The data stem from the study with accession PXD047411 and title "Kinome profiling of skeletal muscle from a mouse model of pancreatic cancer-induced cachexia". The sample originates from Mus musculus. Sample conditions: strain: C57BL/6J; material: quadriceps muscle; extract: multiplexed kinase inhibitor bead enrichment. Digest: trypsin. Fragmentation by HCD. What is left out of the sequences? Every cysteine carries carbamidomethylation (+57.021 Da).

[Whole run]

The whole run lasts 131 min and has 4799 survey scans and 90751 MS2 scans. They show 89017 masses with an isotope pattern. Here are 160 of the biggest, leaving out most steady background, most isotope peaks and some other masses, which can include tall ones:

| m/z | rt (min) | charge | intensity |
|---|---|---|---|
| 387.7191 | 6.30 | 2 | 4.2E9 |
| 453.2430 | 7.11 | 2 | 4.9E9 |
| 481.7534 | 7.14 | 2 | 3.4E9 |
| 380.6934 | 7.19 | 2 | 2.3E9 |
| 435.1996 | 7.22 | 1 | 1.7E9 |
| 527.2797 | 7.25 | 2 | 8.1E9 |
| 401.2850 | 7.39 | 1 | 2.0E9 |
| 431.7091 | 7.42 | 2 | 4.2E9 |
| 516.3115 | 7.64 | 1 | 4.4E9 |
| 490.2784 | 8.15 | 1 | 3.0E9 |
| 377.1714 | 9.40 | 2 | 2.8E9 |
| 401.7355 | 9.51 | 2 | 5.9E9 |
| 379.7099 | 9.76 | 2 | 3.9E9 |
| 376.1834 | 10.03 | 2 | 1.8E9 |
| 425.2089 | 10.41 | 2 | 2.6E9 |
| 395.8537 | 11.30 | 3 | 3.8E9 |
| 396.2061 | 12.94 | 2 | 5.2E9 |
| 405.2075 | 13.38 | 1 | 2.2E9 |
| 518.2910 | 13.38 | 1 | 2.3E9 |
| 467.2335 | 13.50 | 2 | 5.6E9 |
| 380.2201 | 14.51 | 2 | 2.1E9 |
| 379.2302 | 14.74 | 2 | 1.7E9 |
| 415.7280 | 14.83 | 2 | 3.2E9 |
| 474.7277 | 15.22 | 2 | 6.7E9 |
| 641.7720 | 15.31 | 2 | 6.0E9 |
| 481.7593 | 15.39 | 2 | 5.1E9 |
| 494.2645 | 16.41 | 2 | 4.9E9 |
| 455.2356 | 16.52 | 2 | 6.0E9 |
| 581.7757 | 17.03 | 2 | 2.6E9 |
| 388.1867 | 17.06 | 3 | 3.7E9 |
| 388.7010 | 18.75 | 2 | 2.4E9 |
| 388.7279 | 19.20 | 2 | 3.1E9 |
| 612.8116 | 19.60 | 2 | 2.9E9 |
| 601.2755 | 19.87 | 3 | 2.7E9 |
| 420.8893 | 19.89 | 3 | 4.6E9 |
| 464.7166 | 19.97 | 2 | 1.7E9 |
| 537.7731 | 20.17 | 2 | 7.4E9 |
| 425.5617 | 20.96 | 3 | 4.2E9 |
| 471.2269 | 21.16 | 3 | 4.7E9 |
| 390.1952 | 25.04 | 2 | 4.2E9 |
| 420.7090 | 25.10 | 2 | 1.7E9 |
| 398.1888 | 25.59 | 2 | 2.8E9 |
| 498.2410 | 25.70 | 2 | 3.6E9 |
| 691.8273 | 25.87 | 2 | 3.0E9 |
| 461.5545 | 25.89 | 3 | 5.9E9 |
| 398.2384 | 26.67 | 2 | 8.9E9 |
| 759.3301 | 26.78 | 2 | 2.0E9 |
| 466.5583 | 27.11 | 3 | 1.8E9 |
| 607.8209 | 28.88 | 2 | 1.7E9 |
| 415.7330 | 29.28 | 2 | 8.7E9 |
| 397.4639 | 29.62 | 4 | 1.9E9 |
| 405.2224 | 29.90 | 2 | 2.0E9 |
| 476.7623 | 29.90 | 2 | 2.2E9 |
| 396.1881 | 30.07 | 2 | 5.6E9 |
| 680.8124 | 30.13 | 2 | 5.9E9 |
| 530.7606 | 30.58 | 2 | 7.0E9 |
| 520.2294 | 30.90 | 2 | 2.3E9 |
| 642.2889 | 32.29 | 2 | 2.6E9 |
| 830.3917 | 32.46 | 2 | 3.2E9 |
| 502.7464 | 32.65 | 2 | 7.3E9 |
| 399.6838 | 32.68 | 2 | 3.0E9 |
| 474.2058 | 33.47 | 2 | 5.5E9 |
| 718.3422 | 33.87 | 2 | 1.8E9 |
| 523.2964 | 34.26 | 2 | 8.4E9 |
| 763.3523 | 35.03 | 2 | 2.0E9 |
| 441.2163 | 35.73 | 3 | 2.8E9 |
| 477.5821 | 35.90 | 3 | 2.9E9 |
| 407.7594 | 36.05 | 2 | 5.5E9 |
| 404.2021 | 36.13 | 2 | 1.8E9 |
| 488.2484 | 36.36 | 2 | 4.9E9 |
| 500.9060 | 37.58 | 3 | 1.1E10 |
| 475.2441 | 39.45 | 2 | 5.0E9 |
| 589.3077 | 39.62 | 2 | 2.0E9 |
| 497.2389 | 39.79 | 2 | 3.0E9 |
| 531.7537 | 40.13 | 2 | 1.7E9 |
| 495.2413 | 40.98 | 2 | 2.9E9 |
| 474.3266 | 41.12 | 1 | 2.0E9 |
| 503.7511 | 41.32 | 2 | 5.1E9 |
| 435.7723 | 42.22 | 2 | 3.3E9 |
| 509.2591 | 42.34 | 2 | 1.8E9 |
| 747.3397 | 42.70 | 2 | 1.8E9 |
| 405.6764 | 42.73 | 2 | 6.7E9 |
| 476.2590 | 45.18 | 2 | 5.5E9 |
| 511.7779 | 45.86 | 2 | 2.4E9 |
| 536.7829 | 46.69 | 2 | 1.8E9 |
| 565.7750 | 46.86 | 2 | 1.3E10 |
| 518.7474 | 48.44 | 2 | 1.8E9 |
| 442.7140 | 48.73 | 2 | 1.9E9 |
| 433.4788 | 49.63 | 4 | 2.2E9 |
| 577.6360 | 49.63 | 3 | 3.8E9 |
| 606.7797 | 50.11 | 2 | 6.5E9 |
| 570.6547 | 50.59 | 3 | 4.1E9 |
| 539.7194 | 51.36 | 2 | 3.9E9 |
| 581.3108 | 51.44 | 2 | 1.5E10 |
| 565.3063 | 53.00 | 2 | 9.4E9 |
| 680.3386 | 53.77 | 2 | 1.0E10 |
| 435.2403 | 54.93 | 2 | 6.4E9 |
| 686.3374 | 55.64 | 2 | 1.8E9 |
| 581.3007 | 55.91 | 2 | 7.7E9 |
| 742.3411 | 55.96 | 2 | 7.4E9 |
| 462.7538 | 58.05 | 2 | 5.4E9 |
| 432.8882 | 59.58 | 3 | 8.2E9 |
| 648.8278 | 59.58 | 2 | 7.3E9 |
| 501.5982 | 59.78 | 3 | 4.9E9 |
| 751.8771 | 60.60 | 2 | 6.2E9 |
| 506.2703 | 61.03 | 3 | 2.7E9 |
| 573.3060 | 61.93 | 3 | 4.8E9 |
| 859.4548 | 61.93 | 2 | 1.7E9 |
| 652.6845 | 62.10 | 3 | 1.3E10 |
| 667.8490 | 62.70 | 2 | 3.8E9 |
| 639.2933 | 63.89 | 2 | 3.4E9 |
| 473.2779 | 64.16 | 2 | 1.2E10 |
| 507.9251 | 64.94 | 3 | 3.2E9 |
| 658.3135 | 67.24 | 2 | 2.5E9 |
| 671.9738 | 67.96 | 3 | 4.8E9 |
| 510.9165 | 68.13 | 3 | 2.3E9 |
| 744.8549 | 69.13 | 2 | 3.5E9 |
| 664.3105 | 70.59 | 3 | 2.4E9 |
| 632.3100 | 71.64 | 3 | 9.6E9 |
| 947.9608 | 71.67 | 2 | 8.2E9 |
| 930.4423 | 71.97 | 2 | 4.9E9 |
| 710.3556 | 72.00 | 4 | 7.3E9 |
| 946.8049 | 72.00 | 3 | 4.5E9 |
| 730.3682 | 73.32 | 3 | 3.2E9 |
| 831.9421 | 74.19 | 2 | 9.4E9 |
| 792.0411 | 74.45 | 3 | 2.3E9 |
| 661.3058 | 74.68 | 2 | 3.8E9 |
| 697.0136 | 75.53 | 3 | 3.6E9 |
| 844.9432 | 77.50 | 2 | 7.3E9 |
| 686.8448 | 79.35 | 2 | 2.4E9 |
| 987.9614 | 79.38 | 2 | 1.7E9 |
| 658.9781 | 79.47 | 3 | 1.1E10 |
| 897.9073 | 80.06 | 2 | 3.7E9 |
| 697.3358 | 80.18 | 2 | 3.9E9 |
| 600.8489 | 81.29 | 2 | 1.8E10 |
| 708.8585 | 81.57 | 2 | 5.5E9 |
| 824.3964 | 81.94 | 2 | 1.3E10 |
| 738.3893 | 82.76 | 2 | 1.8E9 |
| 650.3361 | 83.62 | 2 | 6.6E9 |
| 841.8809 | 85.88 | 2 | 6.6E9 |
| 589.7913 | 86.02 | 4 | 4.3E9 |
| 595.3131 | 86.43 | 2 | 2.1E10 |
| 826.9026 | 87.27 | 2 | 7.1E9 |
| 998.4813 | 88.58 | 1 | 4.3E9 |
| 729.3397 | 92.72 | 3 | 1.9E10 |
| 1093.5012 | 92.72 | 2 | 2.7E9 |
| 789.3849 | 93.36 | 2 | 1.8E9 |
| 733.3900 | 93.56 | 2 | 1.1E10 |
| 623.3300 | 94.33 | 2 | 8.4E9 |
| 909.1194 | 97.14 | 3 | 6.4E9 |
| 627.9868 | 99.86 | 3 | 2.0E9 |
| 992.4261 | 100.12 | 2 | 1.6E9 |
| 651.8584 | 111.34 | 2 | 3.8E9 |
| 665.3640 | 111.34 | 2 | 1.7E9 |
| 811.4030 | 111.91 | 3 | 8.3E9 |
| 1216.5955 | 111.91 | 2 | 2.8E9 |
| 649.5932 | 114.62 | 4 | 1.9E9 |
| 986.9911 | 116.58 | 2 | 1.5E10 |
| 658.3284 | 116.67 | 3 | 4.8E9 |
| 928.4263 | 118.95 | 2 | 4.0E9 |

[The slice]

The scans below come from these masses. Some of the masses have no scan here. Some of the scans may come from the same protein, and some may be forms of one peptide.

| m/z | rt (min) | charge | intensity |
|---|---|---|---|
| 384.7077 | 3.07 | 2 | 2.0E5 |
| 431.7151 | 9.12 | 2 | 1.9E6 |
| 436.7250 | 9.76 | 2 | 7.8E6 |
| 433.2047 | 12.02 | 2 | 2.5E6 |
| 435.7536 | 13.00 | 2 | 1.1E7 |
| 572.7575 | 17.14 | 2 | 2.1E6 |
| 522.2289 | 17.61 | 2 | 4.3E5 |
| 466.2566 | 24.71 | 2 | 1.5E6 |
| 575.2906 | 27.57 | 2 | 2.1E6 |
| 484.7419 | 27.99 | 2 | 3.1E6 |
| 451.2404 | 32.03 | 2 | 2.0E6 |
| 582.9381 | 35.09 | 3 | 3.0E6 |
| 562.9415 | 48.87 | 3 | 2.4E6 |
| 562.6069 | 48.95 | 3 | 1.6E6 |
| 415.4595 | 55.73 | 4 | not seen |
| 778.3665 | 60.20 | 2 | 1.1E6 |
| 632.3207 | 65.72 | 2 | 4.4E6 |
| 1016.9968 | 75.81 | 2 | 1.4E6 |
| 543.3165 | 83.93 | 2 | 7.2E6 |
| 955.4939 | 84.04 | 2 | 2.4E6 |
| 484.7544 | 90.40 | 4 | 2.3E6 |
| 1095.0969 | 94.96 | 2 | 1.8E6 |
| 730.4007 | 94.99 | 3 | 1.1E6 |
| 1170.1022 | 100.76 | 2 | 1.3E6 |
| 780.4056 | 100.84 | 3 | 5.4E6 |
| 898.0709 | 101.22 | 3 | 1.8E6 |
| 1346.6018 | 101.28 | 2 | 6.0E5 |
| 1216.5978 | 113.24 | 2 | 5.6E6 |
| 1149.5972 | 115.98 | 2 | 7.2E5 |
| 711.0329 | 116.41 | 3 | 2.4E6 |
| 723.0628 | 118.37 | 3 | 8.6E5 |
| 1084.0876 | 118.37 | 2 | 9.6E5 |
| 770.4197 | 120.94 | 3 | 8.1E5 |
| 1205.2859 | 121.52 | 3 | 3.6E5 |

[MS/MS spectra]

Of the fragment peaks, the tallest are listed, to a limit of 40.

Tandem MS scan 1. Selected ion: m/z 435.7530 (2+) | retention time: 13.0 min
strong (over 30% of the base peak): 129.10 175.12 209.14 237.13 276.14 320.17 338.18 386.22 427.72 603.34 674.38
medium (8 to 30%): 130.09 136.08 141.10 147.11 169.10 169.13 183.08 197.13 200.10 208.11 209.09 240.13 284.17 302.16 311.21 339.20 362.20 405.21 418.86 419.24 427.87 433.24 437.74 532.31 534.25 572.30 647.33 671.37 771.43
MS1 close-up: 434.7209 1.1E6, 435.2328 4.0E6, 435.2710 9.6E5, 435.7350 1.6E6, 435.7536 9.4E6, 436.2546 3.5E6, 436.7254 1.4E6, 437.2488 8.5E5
Top hit: VPAAVASQK
ID confidence: 99%
Matched peaks: 129.10 is y1-H2O | 130.09 is y1-NH3 | 147.11 is y1 | 169.13 is a2 | 197.13 is b2 | 240.13 is int. PAA | 311.21 is a4 | 339.20 is b4 | 362.20 is y3 | 386.22 is y8 2+ | 433.24 is y4 | 532.31 is y5 | 603.34 is y6 | 674.38 is y7 | 771.43 is y8

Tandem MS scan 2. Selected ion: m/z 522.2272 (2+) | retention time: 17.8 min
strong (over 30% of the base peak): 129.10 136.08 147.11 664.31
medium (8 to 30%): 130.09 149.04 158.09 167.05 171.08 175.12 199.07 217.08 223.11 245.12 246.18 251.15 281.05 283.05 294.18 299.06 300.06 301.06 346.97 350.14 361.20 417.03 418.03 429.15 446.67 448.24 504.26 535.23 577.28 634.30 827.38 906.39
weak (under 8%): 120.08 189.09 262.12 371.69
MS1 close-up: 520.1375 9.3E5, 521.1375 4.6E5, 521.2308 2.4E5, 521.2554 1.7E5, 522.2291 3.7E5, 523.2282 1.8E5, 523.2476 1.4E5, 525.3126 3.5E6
Top hit: ESYSESDVK
ID confidence: 99%
Matched peaks: 129.10 is y1-H2O | 130.09 is y1-NH3 | 136.08 is immonium Y | 147.11 is y1 | 189.09 is a2 | 199.07 is b2-H2O | 217.08 is b2 | 246.18 is y2 | 448.24 is y4 | 577.28 is y5 | 664.31 is y6 | 827.38 is y7

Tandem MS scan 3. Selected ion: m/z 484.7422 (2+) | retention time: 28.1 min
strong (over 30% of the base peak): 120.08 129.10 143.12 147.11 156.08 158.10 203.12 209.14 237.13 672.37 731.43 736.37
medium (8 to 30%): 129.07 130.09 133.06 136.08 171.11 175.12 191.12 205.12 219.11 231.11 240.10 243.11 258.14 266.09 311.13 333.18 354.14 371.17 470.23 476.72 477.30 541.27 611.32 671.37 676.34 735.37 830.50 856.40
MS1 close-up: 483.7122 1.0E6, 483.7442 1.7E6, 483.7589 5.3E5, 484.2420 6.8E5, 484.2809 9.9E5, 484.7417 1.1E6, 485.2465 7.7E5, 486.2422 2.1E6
Top hit: GIEQAVQSH
ID confidence: 99%
Matched peaks: 143.12 is a2 | 156.08 is y1 | 171.11 is b2 | 243.11 is y2 | 354.14 is y3-NH3 | 371.17 is y3 | 470.23 is y4 | 541.27 is y5

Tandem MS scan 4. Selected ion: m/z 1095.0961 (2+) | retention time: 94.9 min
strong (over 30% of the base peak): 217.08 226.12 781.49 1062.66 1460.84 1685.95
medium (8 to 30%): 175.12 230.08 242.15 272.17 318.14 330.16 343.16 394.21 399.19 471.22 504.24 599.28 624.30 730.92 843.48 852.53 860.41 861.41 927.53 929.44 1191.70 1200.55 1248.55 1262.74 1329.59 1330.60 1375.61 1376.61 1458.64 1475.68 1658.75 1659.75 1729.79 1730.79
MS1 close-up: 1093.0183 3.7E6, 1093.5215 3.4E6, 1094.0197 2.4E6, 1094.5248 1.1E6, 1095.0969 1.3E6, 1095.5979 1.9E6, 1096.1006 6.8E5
Top hit: FSTPAPQPTAEPLAPTVLVPR
ID confidence: 99%
Matched peaks: 175.12 is y1 | 226.12 is int. PQ | 272.17 is y2 | 318.14 is b3-H2O | 394.21 is int. PAPQ | 399.19 is int. PTAE | 504.24 is b5 | 624.30 is int. PQPTAE | 730.92 is y14 2+ | 781.49 is y7 | 843.48 is y16 2+ | 852.53 is y8 | 927.53 is y18 2+ | 1062.66 is y10 | 1191.70 is y11 | 1262.74 is y12 | 1460.84 is y14 | 1685.95 is y16

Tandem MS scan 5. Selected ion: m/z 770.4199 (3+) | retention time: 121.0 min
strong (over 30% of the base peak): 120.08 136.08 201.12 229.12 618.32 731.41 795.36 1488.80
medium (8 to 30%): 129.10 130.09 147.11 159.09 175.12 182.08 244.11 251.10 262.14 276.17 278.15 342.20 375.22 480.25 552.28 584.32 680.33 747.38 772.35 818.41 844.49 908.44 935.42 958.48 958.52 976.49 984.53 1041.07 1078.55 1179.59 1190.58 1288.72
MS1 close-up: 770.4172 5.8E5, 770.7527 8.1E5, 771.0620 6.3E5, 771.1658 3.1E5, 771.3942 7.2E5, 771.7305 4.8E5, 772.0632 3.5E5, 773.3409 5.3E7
Top hit: DILATLGHPLVTGLLDQFETR
ID confidence: 99%
Matched peaks: 120.08 is immonium F | 175.12 is y1 | 201.12 is a2 | 229.12 is b2 | 276.17 is y2 | 342.20 is b3 | 552.28 is y4 | 680.33 is y5 | 795.36 is y6 | 908.44 is y7 | 984.53 is y18 2+ | 1041.07 is y19 2+ | 1078.55 is y9 | 1179.59 is y10 | 1288.72 is b13 | 1488.80 is y13

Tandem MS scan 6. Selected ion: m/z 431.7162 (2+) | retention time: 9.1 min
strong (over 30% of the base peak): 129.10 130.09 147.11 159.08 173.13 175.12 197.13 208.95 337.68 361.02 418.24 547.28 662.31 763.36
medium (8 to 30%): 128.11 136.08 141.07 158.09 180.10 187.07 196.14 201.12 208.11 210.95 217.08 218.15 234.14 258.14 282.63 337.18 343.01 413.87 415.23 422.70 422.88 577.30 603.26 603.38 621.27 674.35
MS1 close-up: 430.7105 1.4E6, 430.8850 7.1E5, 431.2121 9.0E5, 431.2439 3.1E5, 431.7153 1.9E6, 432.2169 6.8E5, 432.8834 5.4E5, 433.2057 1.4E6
Top hit: VTDEGSVR
ID confidence: 99%
Matched peaks: 158.09 is y1-NH3 | 173.13 is a2 | 175.12 is y1 | 201.12 is b2 | 418.24 is y4 | 547.28 is y5 | 662.31 is y6 | 763.36 is y7

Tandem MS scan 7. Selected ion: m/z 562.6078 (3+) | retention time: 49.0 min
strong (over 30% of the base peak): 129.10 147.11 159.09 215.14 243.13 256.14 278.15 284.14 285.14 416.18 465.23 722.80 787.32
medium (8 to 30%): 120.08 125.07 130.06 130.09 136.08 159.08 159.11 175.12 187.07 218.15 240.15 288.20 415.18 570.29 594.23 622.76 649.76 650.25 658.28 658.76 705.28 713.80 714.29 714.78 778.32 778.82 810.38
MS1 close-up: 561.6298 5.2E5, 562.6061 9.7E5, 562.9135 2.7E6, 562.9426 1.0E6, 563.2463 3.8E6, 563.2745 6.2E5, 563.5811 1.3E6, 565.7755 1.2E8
Top hit: VSWSSPTAAHLSEDAK
ID confidence: 60%
Matched peaks: 129.10 is y1-H2O | 130.09 is y1-NH3 | 147.11 is y1 | 159.09 is immonium W | 159.11 is a2 | 218.15 is y2 | 570.29 is y11 2+

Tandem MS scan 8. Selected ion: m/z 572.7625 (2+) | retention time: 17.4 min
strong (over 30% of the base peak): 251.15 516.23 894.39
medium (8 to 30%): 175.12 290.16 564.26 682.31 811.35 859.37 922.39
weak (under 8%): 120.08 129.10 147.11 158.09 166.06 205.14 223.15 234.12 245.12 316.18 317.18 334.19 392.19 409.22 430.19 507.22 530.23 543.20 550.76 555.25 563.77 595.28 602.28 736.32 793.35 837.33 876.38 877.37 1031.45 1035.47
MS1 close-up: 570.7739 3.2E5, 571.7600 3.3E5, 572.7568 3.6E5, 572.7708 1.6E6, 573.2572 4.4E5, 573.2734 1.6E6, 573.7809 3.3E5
Top hit: HLASEEESSR
ID confidence: 65%
Matched peaks: 158.09 is y1-NH3 | 175.12 is y1 | 223.15 is a2 | 245.12 is y2-NH3 | 251.15 is b2 | 409.22 is b4

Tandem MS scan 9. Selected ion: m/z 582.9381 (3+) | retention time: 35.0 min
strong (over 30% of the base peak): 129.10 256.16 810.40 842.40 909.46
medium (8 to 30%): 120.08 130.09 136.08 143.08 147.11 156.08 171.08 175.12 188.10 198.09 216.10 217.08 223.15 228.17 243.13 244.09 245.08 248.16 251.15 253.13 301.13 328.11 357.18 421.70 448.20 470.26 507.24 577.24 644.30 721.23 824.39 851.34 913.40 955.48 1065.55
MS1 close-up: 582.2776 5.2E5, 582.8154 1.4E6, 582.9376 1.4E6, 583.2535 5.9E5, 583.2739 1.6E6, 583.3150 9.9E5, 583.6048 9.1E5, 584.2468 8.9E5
Top hit: NTEFYHIPTHSDASK
ID confidence: 90%
Matched peaks: 120.08 is immonium F | 129.10 is y1-H2O | 130.09 is y1-NH3 | 136.08 is immonium Y | 147.11 is y1 | 188.10 is a2 | 198.09 is b2-H2O | 216.10 is b2 | 328.11 is b3-NH3 | 421.70 is y8 2+ | 448.20 is int. FYH | 507.24 is y5 | 577.24 is int. EFYH | 644.30 is y6 | 824.39 is y8-H2O | 842.40 is y8 | 955.48 is y9

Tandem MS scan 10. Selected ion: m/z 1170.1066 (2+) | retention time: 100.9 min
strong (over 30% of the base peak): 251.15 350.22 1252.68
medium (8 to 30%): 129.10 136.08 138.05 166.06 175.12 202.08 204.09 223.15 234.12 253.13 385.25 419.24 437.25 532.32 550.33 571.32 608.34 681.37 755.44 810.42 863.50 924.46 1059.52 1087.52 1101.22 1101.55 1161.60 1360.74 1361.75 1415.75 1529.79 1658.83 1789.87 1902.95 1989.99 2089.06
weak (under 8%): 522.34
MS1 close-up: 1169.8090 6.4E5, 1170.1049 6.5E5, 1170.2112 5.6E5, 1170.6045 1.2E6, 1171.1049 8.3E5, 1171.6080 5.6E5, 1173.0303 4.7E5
Top hit: LHVSLMENYPGTLEALGEPIR
ID confidence: 99%
Matched peaks: 136.08 is immonium Y | 175.12 is y1 | 223.15 is a2 | 251.15 is b2 | 350.22 is b3 | 385.25 is y3 | 419.24 is b4-H2O | 437.25 is b4 | 522.34 is a5 | 532.32 is b5-H2O | 550.33 is b5 | 571.32 is y5 | 681.37 is b6 | 755.44 is y7 | 810.42 is b7 | 924.46 is b8 | 1059.52 is a9 | 1087.52 is b9 | 1252.68 is y12 | 1415.75 is y13 | 1529.79 is y14 | 1658.83 is y15 | 1789.87 is y16 | 1902.95 is y17 | 1989.99 is y18 | 2089.06 is y19

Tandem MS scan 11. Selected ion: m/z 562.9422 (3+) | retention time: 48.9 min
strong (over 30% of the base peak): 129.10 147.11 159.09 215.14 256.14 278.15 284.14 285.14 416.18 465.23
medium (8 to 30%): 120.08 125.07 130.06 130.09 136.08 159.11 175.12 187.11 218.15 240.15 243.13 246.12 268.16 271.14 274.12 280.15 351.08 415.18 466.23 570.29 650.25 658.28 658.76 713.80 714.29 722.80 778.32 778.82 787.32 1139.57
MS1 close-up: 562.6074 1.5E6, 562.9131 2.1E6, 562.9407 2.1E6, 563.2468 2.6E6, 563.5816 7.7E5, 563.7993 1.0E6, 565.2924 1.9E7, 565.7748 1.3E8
Top hit: VSWSSPTAAHLSEDAK at M+1
ID confidence: 85%
Matched peaks: 129.10 is y1-H2O | 130.09 is y1-NH3 | 147.11 is y1 | 159.09 is immonium W | 159.11 is a2 | 187.11 is b2 | 218.15 is y2 | 570.29 is y11 2+ | 1139.57 is y11

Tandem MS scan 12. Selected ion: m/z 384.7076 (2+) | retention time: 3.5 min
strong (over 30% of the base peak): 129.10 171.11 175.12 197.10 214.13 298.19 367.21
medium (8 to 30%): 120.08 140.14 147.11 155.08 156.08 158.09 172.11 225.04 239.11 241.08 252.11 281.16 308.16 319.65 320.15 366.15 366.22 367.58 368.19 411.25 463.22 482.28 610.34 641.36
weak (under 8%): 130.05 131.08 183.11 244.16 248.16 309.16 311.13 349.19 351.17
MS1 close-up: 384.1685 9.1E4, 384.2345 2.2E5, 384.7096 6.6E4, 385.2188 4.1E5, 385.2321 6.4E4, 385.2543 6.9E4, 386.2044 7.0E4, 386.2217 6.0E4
Top hit: ASQAHVR
ID confidence: 98%
Matched peaks: 131.08 is a2 | 158.09 is y1-NH3 | 175.12 is y1 | 239.11 is b5-H2O 2+ | 349.19 is y6 2+ | 411.25 is y3 | 482.28 is y4 | 610.34 is y5

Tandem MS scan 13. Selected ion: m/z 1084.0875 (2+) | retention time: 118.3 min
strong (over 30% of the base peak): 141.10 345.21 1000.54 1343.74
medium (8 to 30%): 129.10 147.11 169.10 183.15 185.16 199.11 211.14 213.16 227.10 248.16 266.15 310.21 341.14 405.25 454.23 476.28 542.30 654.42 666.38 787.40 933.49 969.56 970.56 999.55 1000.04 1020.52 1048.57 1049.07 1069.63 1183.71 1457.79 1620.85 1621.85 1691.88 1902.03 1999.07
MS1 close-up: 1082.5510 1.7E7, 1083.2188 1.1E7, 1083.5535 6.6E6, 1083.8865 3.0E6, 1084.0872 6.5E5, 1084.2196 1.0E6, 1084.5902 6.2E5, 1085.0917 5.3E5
Top hit: APPPIAYNPLLSPFFPQAAR
ID confidence: 99%
Matched peaks: 141.10 is a2 | 169.10 is b2 | 266.15 is b3 | 405.25 is int. PPPI | 476.28 is b5 | 542.30 is y5 | 933.49 is y8 | 1000.04 is y18 2+ | 1000.54 is y18 2+ M+1 | 1020.52 is y9 | 1048.57 is y19 2+ | 1049.07 is y19 2+ M+1 | 1343.74 is y12 | 1457.79 is y13 | 1620.85 is y14 | 1621.85 is y14 M+1 | 1691.88 is y15 | 1902.03 is y17 | 1999.07 is y18

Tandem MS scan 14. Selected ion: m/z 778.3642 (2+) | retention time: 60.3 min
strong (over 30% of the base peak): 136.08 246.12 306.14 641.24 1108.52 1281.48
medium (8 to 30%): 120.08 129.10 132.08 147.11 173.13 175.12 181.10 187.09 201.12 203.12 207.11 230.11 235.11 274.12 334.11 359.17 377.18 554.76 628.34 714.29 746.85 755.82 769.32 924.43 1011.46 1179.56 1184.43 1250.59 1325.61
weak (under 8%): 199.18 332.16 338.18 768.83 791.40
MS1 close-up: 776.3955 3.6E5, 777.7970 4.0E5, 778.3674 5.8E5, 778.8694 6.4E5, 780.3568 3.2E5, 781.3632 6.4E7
Top hit: SFAAAPSSCGFQVAR
ID confidence: 99%
Matched peaks: 120.08 is immonium F | 175.12 is y1 | 207.11 is a2 | 235.11 is b2 | 306.14 is b3 | 359.17 is b4-H2O | 377.18 is b4 | 554.76 is y10 2+ | 924.43 is y8 | 1011.46 is y9 | 1108.52 is y10 | 1179.56 is y11 | 1250.59 is y12

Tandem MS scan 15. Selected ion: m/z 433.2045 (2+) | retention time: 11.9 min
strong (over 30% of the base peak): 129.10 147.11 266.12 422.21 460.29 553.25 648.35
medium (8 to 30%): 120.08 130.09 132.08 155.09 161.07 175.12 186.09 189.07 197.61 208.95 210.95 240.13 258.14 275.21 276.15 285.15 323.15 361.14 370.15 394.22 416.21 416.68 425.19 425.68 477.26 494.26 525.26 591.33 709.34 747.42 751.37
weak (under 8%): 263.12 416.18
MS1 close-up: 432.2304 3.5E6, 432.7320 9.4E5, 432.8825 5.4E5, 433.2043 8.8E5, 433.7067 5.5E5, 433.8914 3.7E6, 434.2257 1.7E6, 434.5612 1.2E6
Top hit: NQEAFEK
ID confidence: 90%
Matched peaks: 120.08 is immonium F | 129.10 is y1-H2O | 130.09 is y1-NH3 | 147.11 is y1 | 258.14 is y2-H2O | 276.15 is y2 | 494.26 is y4 | 751.37 is y6

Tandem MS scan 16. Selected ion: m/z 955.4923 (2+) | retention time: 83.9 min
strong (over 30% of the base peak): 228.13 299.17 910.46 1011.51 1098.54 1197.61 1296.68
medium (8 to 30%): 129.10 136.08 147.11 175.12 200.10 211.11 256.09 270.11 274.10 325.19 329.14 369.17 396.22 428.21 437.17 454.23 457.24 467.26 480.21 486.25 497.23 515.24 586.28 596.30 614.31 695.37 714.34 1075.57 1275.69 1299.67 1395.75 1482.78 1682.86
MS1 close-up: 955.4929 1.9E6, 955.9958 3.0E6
Top hit: VQAESVVVSTPVQEFYK
ID confidence: 99%
Matched peaks: 129.10 is y1-H2O | 136.08 is immonium Y | 147.11 is y1 | 200.10 is int. QA | 211.11 is b2-NH3 | 228.13 is b2 | 299.17 is b3 | 325.19 is int. PVQ | 329.14 is int. QAE | 428.21 is b4 | 454.23 is int. PVQE | 457.24 is y3 | 497.23 is b5-H2O | 515.24 is b5 | 596.30 is b6-H2O | 614.31 is b6 | 695.37 is b7-H2O | 714.34 is y5 | 910.46 is y7 | 1011.51 is y8 | 1098.54 is y9 | 1197.61 is y10 | 1296.68 is y11 | 1395.75 is y12 | 1482.78 is y13 | 1682.86 is y15

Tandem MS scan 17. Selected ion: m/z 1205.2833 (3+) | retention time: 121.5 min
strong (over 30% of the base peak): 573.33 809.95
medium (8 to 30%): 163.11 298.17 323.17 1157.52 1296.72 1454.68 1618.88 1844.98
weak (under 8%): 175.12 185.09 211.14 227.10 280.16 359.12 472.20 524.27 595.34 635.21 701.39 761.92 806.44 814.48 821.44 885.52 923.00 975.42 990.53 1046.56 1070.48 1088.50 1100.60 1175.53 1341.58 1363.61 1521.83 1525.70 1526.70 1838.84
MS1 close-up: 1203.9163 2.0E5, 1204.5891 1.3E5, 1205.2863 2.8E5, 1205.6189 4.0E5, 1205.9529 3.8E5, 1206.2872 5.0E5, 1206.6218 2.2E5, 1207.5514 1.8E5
Top hit: SPS[+79.9663]PGELQVLSPLSPLSPEPPGAPVSQALQPTSLR
ID confidence: 75%
Next best: S[+79.9663]PSPGELQVLSPLSPLSPEPPGAPVSQALQPTSLR (prob. 10%)
Matched peaks (first sequence): 175.12 is y1 | 185.09 is b2 | 211.14 is int. PL | 227.10 is int. PE | 280.16 is int. LSP-H2O | 298.17 is int. LSP | 323.17 is int. PPGA | 524.27 is int. PLSPE | 573.33 is y5 | 595.34 is int. PLSPLS | 635.21 is b6 | 701.39 is y6 | 809.95 is y16 2+ | 814.48 is y7 | 885.52 is y8 | 923.00 is y18 2+ | 975.42 is b9 | 990.53 is b10-H3PO4 | 1070.48 is b10-H2O | 1088.50 is b10 | 1100.60 is y10 | 1157.52 is b11-H2O | 1175.53 is b11 | 1296.72 is y12 | 1454.68 is b14-H2O | 1521.83 is y15 | 1618.88 is y16 | 1844.98 is y18

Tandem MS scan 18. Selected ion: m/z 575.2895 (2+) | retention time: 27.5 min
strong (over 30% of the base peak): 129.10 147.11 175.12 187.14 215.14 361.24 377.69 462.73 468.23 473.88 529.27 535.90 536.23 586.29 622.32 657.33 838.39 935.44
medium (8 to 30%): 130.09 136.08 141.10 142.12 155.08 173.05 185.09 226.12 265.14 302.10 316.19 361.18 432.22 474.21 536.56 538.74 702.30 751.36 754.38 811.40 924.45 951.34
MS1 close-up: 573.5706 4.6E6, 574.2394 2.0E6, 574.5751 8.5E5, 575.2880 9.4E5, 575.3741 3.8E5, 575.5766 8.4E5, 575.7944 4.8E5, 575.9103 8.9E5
Top hit: ITPSEPQYSK
ID confidence: 99%
Matched peaks: 129.10 is y1-H2O | 130.09 is y1-NH3 | 136.08 is immonium Y | 147.11 is y1 | 187.14 is a2 | 215.14 is b2 | 468.23 is y8 2+ | 622.32 is y5 | 702.30 is int. PSEPQY | 751.36 is y6 | 838.39 is y7 | 935.44 is y8

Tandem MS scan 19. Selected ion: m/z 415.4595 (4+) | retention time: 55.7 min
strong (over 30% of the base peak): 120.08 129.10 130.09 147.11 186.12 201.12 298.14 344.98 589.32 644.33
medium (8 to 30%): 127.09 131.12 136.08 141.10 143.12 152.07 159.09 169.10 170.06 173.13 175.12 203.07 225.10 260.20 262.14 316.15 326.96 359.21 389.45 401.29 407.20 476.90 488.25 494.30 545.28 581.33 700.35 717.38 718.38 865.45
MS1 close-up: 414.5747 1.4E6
Top hit: NVQDISHFHSSFLK
ID confidence: 99%
Matched peaks: 120.08 is immonium F | 129.10 is y1-H2O | 130.09 is y1-NH3 | 147.11 is y1 | 186.12 is a2 | 260.20 is y2 | 298.14 is int. DIS-H2O | 316.15 is int. DIS | 494.30 is y4 | 545.28 is y9 2+ | 581.33 is y5 | 718.38 is y6 | 865.45 is y7

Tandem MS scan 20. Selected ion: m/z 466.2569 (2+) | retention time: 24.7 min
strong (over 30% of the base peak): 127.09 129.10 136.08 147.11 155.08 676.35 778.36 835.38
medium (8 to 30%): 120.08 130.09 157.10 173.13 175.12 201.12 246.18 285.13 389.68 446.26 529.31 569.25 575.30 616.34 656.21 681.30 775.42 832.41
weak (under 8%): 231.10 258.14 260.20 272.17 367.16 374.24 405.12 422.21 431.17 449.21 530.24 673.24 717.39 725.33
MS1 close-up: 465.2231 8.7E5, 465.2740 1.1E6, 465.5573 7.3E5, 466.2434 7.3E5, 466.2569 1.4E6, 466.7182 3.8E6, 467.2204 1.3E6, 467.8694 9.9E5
Top hit: GVVTEAEVK
ID confidence: 99%
Matched peaks: 129.10 is a2 | 130.09 is y1-NH3 | 147.11 is y1 | 157.10 is b2 | 246.18 is y2 | 431.17 is int. TEAE | 446.26 is y4 | 575.30 is y5 | 676.35 is y6 | 775.42 is y7

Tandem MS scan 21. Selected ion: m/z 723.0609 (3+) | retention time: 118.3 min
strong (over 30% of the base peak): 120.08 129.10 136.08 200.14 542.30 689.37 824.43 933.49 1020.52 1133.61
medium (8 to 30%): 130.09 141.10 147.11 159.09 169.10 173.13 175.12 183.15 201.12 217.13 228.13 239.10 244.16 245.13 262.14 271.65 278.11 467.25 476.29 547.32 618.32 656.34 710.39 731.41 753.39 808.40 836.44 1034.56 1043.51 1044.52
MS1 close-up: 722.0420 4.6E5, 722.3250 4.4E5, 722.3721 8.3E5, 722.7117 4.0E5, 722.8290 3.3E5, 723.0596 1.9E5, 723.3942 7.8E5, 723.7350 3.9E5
The same neutral mass as scan 13, in a different charge state and at about the same time. Shared peaks include scan 13's b2, b5, y5, y8 and y9.
Top hit: APPPIAYNPLLSPFFPQAAR
ID confidence: 99%
Matched peaks: 120.08 is immonium F | 136.08 is immonium Y | 141.10 is a2 | 169.10 is b2 | 173.13 is int. LS-CO | 175.12 is y1 | 201.12 is int. LS | 217.13 is int. PF-CO | 245.13 is int. PF | 271.65 is y5 2+ | 278.11 is int. YN | 467.25 is y8 2+ | 476.29 is b5 | 542.30 is y5 | 547.32 is b6 | 656.34 is int. PPIAYN | 689.37 is y6 | 710.39 is b7 | 824.43 is b8 | 836.44 is y7 | 933.49 is y8 | 1020.52 is y9 | 1034.56 is b10 | 1133.61 is y10

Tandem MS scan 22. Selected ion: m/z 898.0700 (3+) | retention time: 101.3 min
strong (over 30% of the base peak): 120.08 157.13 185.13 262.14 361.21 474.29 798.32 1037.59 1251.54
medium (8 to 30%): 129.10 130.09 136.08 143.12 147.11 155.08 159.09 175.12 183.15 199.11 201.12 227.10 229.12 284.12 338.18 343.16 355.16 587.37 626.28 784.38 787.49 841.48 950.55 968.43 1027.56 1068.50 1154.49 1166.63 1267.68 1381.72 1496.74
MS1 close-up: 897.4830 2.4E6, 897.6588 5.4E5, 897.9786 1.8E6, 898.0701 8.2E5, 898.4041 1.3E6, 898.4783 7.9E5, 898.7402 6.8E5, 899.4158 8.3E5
Top hit: LSPEWGPTEAPEFPGEAVSEDEYR
ID confidence: 90%
Matched peaks: 120.08 is immonium F | 136.08 is immonium Y | 159.09 is immonium W | 175.12 is y1 | 201.12 is b2 | 284.12 is int. PGE | 338.18 is y2 | 355.16 is int. PGEA | 626.28 is y11 2+ | 798.32 is y6 | 968.43 is y8 | 1068.50 is b10 | 1154.49 is y10 | 1251.54 is y11
Looks chimeric with: AIIDNTESYSLLIVDK [z=2] - 147.11 is y1 | 185.13 is b2 | 262.14 is y2 | 361.21 is y3 | 474.29 is y4 | 587.37 is y5 | 787.49 is y7 | 950.55 is y8 | 1037.59 is y9 | 1166.63 is y10 | 1267.68 is y11 | 1381.72 is y12 | 1496.74 is y13

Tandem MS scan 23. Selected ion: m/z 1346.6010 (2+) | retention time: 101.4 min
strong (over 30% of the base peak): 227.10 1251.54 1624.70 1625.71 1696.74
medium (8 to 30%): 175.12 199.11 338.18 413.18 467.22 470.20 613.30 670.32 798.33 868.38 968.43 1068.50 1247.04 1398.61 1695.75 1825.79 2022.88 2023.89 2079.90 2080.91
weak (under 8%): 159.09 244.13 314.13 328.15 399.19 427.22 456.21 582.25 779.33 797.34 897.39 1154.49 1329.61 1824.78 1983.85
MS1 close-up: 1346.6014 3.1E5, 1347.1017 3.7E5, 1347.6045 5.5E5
Same neutral mass as scan 22, at another charge and at about the same time. Shared peaks include that scan's b10, y1, y2, y6, y8, y10 and y11.
Top hit: LSPEWGPTEAPEFPGEAVSEDEYR
ID confidence: 99%
Matched peaks: 159.09 is immonium W | 175.12 is y1 | 199.11 is int. PT | 227.10 is int. PE | 314.13 is int. SPE | 328.15 is int. PTE | 338.18 is y2 | 399.19 is int. PTEA | 413.18 is int. PEW | 427.22 is b4 | 467.22 is y3 | 470.20 is int. PEWG | 582.25 is y4 | 613.30 is b5 | 670.32 is b6 | 798.33 is y6 | 897.39 is y7 | 968.43 is y8 | 1068.50 is b10 | 1154.49 is y10 | 1251.54 is y11 | 1398.61 is y12 | 1624.70 is y14 | 1625.71 is y14 M+1 | 1695.75 is y15 | 1696.74 is y15 M+1 | 1824.78 is y16 | 1825.79 is y16 M+1 | 2022.88 is y18 | 2023.89 is y18 M+1 | 2079.90 is y19 | 2080.91 is y19 M+1

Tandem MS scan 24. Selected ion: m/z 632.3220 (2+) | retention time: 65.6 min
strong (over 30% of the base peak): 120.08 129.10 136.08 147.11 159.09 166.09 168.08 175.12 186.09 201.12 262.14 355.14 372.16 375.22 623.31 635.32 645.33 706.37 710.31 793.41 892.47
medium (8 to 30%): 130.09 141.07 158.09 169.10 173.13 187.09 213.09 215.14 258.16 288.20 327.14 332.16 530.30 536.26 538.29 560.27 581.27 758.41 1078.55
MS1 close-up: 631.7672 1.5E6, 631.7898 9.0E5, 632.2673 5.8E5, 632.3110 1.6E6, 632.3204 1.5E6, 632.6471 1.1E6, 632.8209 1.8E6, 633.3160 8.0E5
Top hit: QGWVSPAYLDK
ID confidence: 99%
Matched peaks: 129.10 is y1-H2O | 130.09 is y1-NH3 | 136.08 is immonium Y | 147.11 is y1 | 158.09 is a2 | 159.09 is immonium W | 168.08 is b2-H2O | 169.10 is int. PA | 186.09 is b2 | 262.14 is y2 | 332.16 is int. PAY | 355.14 is b3-NH3 | 372.16 is b3 | 375.22 is y3 | 538.29 is y4 | 560.27 is int. PAYLD | 623.31 is parent-H2O 2+ | 706.37 is y6 | 793.41 is y7 | 892.47 is y8 | 1078.55 is y9

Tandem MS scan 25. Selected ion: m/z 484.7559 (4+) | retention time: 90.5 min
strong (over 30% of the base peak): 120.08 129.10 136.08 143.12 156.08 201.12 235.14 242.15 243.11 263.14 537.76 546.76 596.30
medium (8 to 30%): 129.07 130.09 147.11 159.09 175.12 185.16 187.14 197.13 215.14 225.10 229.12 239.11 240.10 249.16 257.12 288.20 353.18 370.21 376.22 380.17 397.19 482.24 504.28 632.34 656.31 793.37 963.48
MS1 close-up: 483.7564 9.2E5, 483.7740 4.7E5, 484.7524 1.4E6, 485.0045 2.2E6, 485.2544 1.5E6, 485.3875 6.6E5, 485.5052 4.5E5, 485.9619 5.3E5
Top hit: VYIQQLVEGLHYLHSH
ID confidence: 99%
Matched peaks: 136.08 is immonium Y | 156.08 is y1 | 201.12 is int. VE-CO | 225.10 is y2-H2O | 229.12 is int. VE | 235.14 is a2 | 242.15 is int. IQ | 243.11 is y2 | 257.12 is int. QQ | 263.14 is b2 | 370.21 is int. IQQ | 376.22 is b3 | 380.17 is y3 | 397.19 is y6 2+ | 482.24 is y8 2+ | 504.28 is b4 | 537.76 is y9-H2O 2+ | 546.76 is y9 2+ | 596.30 is y10 2+ | 632.34 is b5 | 656.31 is y5 | 793.37 is y6 | 963.48 is y8

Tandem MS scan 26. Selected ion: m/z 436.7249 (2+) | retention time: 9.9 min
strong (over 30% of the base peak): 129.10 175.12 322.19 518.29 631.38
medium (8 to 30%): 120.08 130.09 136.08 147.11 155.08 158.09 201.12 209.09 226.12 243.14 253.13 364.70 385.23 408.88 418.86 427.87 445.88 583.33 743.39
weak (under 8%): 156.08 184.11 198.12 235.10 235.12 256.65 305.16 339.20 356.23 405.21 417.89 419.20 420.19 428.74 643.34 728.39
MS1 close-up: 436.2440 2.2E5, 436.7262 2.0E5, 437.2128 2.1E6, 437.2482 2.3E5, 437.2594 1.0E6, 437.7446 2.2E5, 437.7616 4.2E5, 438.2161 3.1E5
Top hit: ASMAHISR
ID confidence: 65%
Matched peaks: 158.09 is y1-NH3 | 175.12 is y1 | 256.65 is y4 2+ | 583.33 is y5

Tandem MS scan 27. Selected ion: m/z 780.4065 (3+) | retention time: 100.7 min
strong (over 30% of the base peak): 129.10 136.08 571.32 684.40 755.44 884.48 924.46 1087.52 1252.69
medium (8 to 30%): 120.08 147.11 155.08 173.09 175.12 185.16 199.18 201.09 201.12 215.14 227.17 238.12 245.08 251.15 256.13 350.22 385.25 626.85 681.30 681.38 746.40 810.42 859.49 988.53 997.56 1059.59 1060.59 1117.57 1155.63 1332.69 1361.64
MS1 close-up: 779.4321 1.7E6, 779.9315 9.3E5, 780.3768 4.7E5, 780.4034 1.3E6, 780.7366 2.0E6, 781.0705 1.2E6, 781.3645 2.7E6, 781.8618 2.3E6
The same neutral mass as scan 10, in a different charge state and at about the same time. Recurring here: that scan's b7, b8, b9, y1, y3, y5, y7 and y12.
Top hit: LHVSLMENYPGTLEALGEPIR
ID confidence: 99%
Matched peaks: 136.08 is immonium Y | 155.08 is int. PG | 175.12 is y1 | 201.12 is int. SL | 215.14 is int. TL | 238.12 is int. PGT-H2O | 251.15 is b2 | 256.13 is int. PGT | 350.22 is b3 | 385.25 is y3 | 571.32 is y5 | 626.85 is y12 2+ | 681.38 is b6 | 684.40 is y6 | 755.44 is y7 | 810.42 is b7 | 884.48 is y8 | 924.46 is b8 | 997.56 is y9 | 1087.52 is b9 | 1155.63 is y11 | 1252.69 is y12
Looks chimeric with: AEDEEEINAELTAK [z=2] - 147.11 is y1 | 201.09 is b2 | 746.40 is y7 | 859.49 is y8 | 988.53 is y9 | 1117.57 is y10 | 1361.64 is y12

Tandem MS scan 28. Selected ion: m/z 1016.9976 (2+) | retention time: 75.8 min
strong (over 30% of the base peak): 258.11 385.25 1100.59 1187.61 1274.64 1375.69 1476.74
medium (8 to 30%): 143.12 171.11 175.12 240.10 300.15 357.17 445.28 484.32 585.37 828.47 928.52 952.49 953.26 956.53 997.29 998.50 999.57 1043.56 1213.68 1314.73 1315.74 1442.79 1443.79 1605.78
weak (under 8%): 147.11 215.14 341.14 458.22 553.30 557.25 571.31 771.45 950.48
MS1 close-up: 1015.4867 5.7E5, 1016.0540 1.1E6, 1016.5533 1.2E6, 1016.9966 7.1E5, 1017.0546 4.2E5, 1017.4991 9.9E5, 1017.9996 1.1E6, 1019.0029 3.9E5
Top hit: GLEQETTSSGSQGWTVPIR
ID confidence: 99%
Matched peaks: 143.12 is a2 | 171.11 is b2 | 175.12 is y1 | 240.10 is int. EQ-H2O | 258.11 is int. EQ | 300.15 is b3 | 385.25 is y3 | 484.32 is y4 | 557.25 is b5 | 585.37 is y5 | 771.45 is y6 | 828.47 is y7 | 956.53 is y8 | 1043.56 is y9 | 1100.59 is y10 | 1187.61 is y11 | 1274.64 is y12 | 1375.69 is y13 | 1476.74 is y14 | 1605.78 is y15
Looks chimeric with: TSSVTLQTITAQNAAVQAVK [z=2] - 147.11 is y1 | 445.28 is y4 | 928.52 is y9 | 1213.68 is y12 | 1314.73 is y13 | 1442.79 is y14

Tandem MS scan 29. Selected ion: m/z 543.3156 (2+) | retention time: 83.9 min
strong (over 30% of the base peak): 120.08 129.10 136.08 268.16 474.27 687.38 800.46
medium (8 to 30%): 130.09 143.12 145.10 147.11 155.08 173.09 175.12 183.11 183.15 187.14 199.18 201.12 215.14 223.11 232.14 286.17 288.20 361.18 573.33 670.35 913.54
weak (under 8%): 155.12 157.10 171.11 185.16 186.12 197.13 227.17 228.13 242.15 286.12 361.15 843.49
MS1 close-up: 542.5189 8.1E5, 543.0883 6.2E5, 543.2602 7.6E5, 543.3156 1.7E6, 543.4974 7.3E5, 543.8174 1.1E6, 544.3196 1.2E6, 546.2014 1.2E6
Top hit: ATLLNVLEGR
ID confidence: 99%
Matched peaks: 145.10 is a2 | 155.08 is b2-H2O | 173.09 is b2 | 175.12 is y1 | 187.14 is int. TL-CO | 197.13 is int. TL-H2O | 199.18 is int. LL-CO | 215.14 is int. TL | 227.17 is int. LL | 228.13 is int. LN | 232.14 is y2 | 268.16 is b3-H2O | 286.17 is b3 | 361.18 is y3 | 474.27 is y4 | 573.33 is y5 | 670.35 is y6-NH3 | 687.38 is y6 | 800.46 is y7 | 913.54 is y8

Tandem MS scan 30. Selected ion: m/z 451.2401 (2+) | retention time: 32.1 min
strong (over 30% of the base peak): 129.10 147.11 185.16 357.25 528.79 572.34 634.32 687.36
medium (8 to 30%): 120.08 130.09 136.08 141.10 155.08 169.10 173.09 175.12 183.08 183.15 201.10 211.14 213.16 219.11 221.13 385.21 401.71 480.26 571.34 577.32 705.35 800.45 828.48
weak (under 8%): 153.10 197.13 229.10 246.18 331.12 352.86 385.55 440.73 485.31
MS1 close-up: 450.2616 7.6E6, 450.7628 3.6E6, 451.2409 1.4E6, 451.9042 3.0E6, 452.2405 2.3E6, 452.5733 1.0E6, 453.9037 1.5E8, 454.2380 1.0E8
Top hit: VPAPENFK
ID confidence: 98%
Matched peaks: 120.08 is immonium F | 129.10 is y1-H2O | 130.09 is y1-NH3 | 147.11 is y1 | 197.13 is b2 | 401.71 is y7 2+ | 634.32 is y5 | 705.35 is y6

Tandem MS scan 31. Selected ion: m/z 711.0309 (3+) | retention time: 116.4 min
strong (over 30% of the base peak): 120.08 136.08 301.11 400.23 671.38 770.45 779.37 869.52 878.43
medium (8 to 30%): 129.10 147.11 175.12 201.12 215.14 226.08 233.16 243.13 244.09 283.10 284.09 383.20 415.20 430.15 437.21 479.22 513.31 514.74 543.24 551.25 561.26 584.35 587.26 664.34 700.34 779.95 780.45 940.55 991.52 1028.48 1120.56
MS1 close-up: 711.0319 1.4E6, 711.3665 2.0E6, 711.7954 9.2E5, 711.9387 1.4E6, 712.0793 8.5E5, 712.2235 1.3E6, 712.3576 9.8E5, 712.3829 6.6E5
Top hit: QNCALLEQAYAVVSALPQR
ID confidence: 99%
Matched peaks: 136.08 is immonium Y | 175.12 is y1 | 215.14 is int. LE-CO | 226.08 is b2-NH3 | 243.13 is int. LE | 383.20 is y3-NH3 | 400.23 is y3 | 513.31 is y4 | 584.35 is y5 | 587.26 is b5 | 671.38 is y6 | 700.34 is b6 | 770.45 is y7 | 869.52 is y8 | 940.55 is y9 | 1028.48 is b9

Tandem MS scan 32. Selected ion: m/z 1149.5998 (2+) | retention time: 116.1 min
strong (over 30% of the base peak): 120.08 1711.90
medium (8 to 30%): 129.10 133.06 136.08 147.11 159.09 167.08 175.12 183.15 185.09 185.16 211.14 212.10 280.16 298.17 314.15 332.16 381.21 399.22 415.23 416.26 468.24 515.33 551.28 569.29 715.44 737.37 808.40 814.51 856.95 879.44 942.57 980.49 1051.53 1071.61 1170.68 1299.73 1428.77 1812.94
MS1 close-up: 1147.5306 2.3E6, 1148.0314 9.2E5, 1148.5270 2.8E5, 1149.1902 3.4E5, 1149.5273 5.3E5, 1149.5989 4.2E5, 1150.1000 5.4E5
Top hit: TSPSLTPWEEVEQVSLVQIR
ID confidence: 99%
Matched peaks: 159.09 is immonium W | 167.08 is int. SP-H2O | 175.12 is y1 | 185.09 is int. SP | 280.16 is int. PSL-H2O | 298.17 is int. PSL | 399.22 is int. PSLT | 416.26 is y3 | 468.24 is b5-H2O | 515.33 is y4 | 569.29 is b6-H2O | 715.44 is y6 | 814.51 is y7 | 942.57 is y8 | 1071.61 is y9 | 1170.68 is y10 | 1299.73 is y11 | 1428.77 is y12 | 1711.90 is y14 | 1812.94 is y15

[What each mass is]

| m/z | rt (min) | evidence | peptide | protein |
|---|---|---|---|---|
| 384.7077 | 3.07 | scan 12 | ASQAHVR | Pdlim5 |
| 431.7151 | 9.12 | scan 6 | VTDEGSVR | Synpo2l |
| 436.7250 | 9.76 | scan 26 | ASMAHISR (uncertain) | Obscn, if the peptide is right |
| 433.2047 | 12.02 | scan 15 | NQEAFEK | Obscn |
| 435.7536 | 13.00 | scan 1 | VPAAVASQK | Obscn |
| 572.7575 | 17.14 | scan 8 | HLASEEESSR (uncertain) | Obscn, if the peptide is right |
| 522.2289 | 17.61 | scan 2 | ESYSESDVK | Obscn |
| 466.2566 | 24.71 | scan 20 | GVVTEAEVK | Obscn |
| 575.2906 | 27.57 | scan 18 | ITPSEPQYSK | Obscn |
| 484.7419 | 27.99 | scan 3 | GIEQAVQSH | Immt |
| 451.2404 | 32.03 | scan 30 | VPAPENFK | Obscn |
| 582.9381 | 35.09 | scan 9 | NTEFYHIPTHSDASK | Pdlim5 |
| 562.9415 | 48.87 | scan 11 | VSWSSPTAAHLSEDAK at M+1 | Obscn |
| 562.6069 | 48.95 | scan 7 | VSWSSPTAAHLSEDAK (uncertain) | Obscn, if the peptide is right |
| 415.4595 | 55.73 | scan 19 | NVQDISHFHSSFLK | Obscn |
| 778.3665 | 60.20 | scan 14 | SFAAAPSSCGFQVAR | Synpo2l |
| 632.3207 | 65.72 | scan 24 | QGWVSPAYLDK | Obscn |
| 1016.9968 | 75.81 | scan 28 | GLEQETTSSGSQGWTVPIR | Obscn |
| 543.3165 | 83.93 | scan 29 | ATLLNVLEGR | Obscn |
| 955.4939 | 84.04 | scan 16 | VQAESVVVSTPVQEFYK | Obscn |
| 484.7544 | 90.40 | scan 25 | VYIQQLVEGLHYLHSH | Obscn |
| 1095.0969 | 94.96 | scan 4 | FSTPAPQPTAEPLAPTVLVPR | Synpo2l |
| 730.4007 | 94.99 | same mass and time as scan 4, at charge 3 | FSTPAPQPTAEPLAPTVLVPR | Synpo2l |
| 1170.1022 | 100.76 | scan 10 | LHVSLMENYPGTLEALGEPIR | Obscn |
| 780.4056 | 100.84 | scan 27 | LHVSLMENYPGTLEALGEPIR | Obscn |
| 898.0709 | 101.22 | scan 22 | LSPEWGPTEAPEFPGEAVSEDEYR | Obscn |
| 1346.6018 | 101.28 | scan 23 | LSPEWGPTEAPEFPGEAVSEDEYR | Obscn |
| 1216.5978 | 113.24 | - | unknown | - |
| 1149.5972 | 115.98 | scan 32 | TSPSLTPWEEVEQVSLVQIR | Obscn |
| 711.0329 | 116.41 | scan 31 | QNCALLEQAYAVVSALPQR | Obscn |
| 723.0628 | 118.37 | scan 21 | APPPIAYNPLLSPFFPQAAR | Synpo2l |
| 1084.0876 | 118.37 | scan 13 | APPPIAYNPLLSPFFPQAAR | Synpo2l |
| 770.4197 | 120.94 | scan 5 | DILATLGHPLVTGLLDQFETR | Obscn |
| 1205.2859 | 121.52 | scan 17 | SPS[+79.9663]PGELQVLSPLSPLSPEPPGAPVSQALQPTSLR (site uncertain) | Synpo2l |

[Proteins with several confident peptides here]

- Scans 1, 2, 5, 10, 11, 15, 16, 18, 19, 20, 22, 23, 24, 25, 27, 28, 29, 30, 31 and 32: 18 peptides of Obscurin (Obscn, A2AAJ9). These scans cover residues 6603-6613, 6617-6640, 6678-6686, 6692-6705, 6723-6729, 6738-6754, 6804-6822, 6827-6847, 7244-7262, 7462-7482, 7505-7529, 7562-7571, 7618-7643, 8181-8200, 8679-8687 and 8739-8746 of its 8886 residues. Scans 7, 8 and 26 may belong here too.
- Scans 4, 6, 13, 14, 17 and 21: 5 peptides of Synaptopodin 2-like protein (Synpo2l, Q8BWB1). These scans cover residues 84-126, 806-825, 889-909 and 939-953 of its 975 residues.
- Scans 9 and 12: 2 peptides of PDZ and LIM domain 5 (Pdlim5, Q9CRA2). These scans cover residues 39-45 and 124-138 of its 214 residues.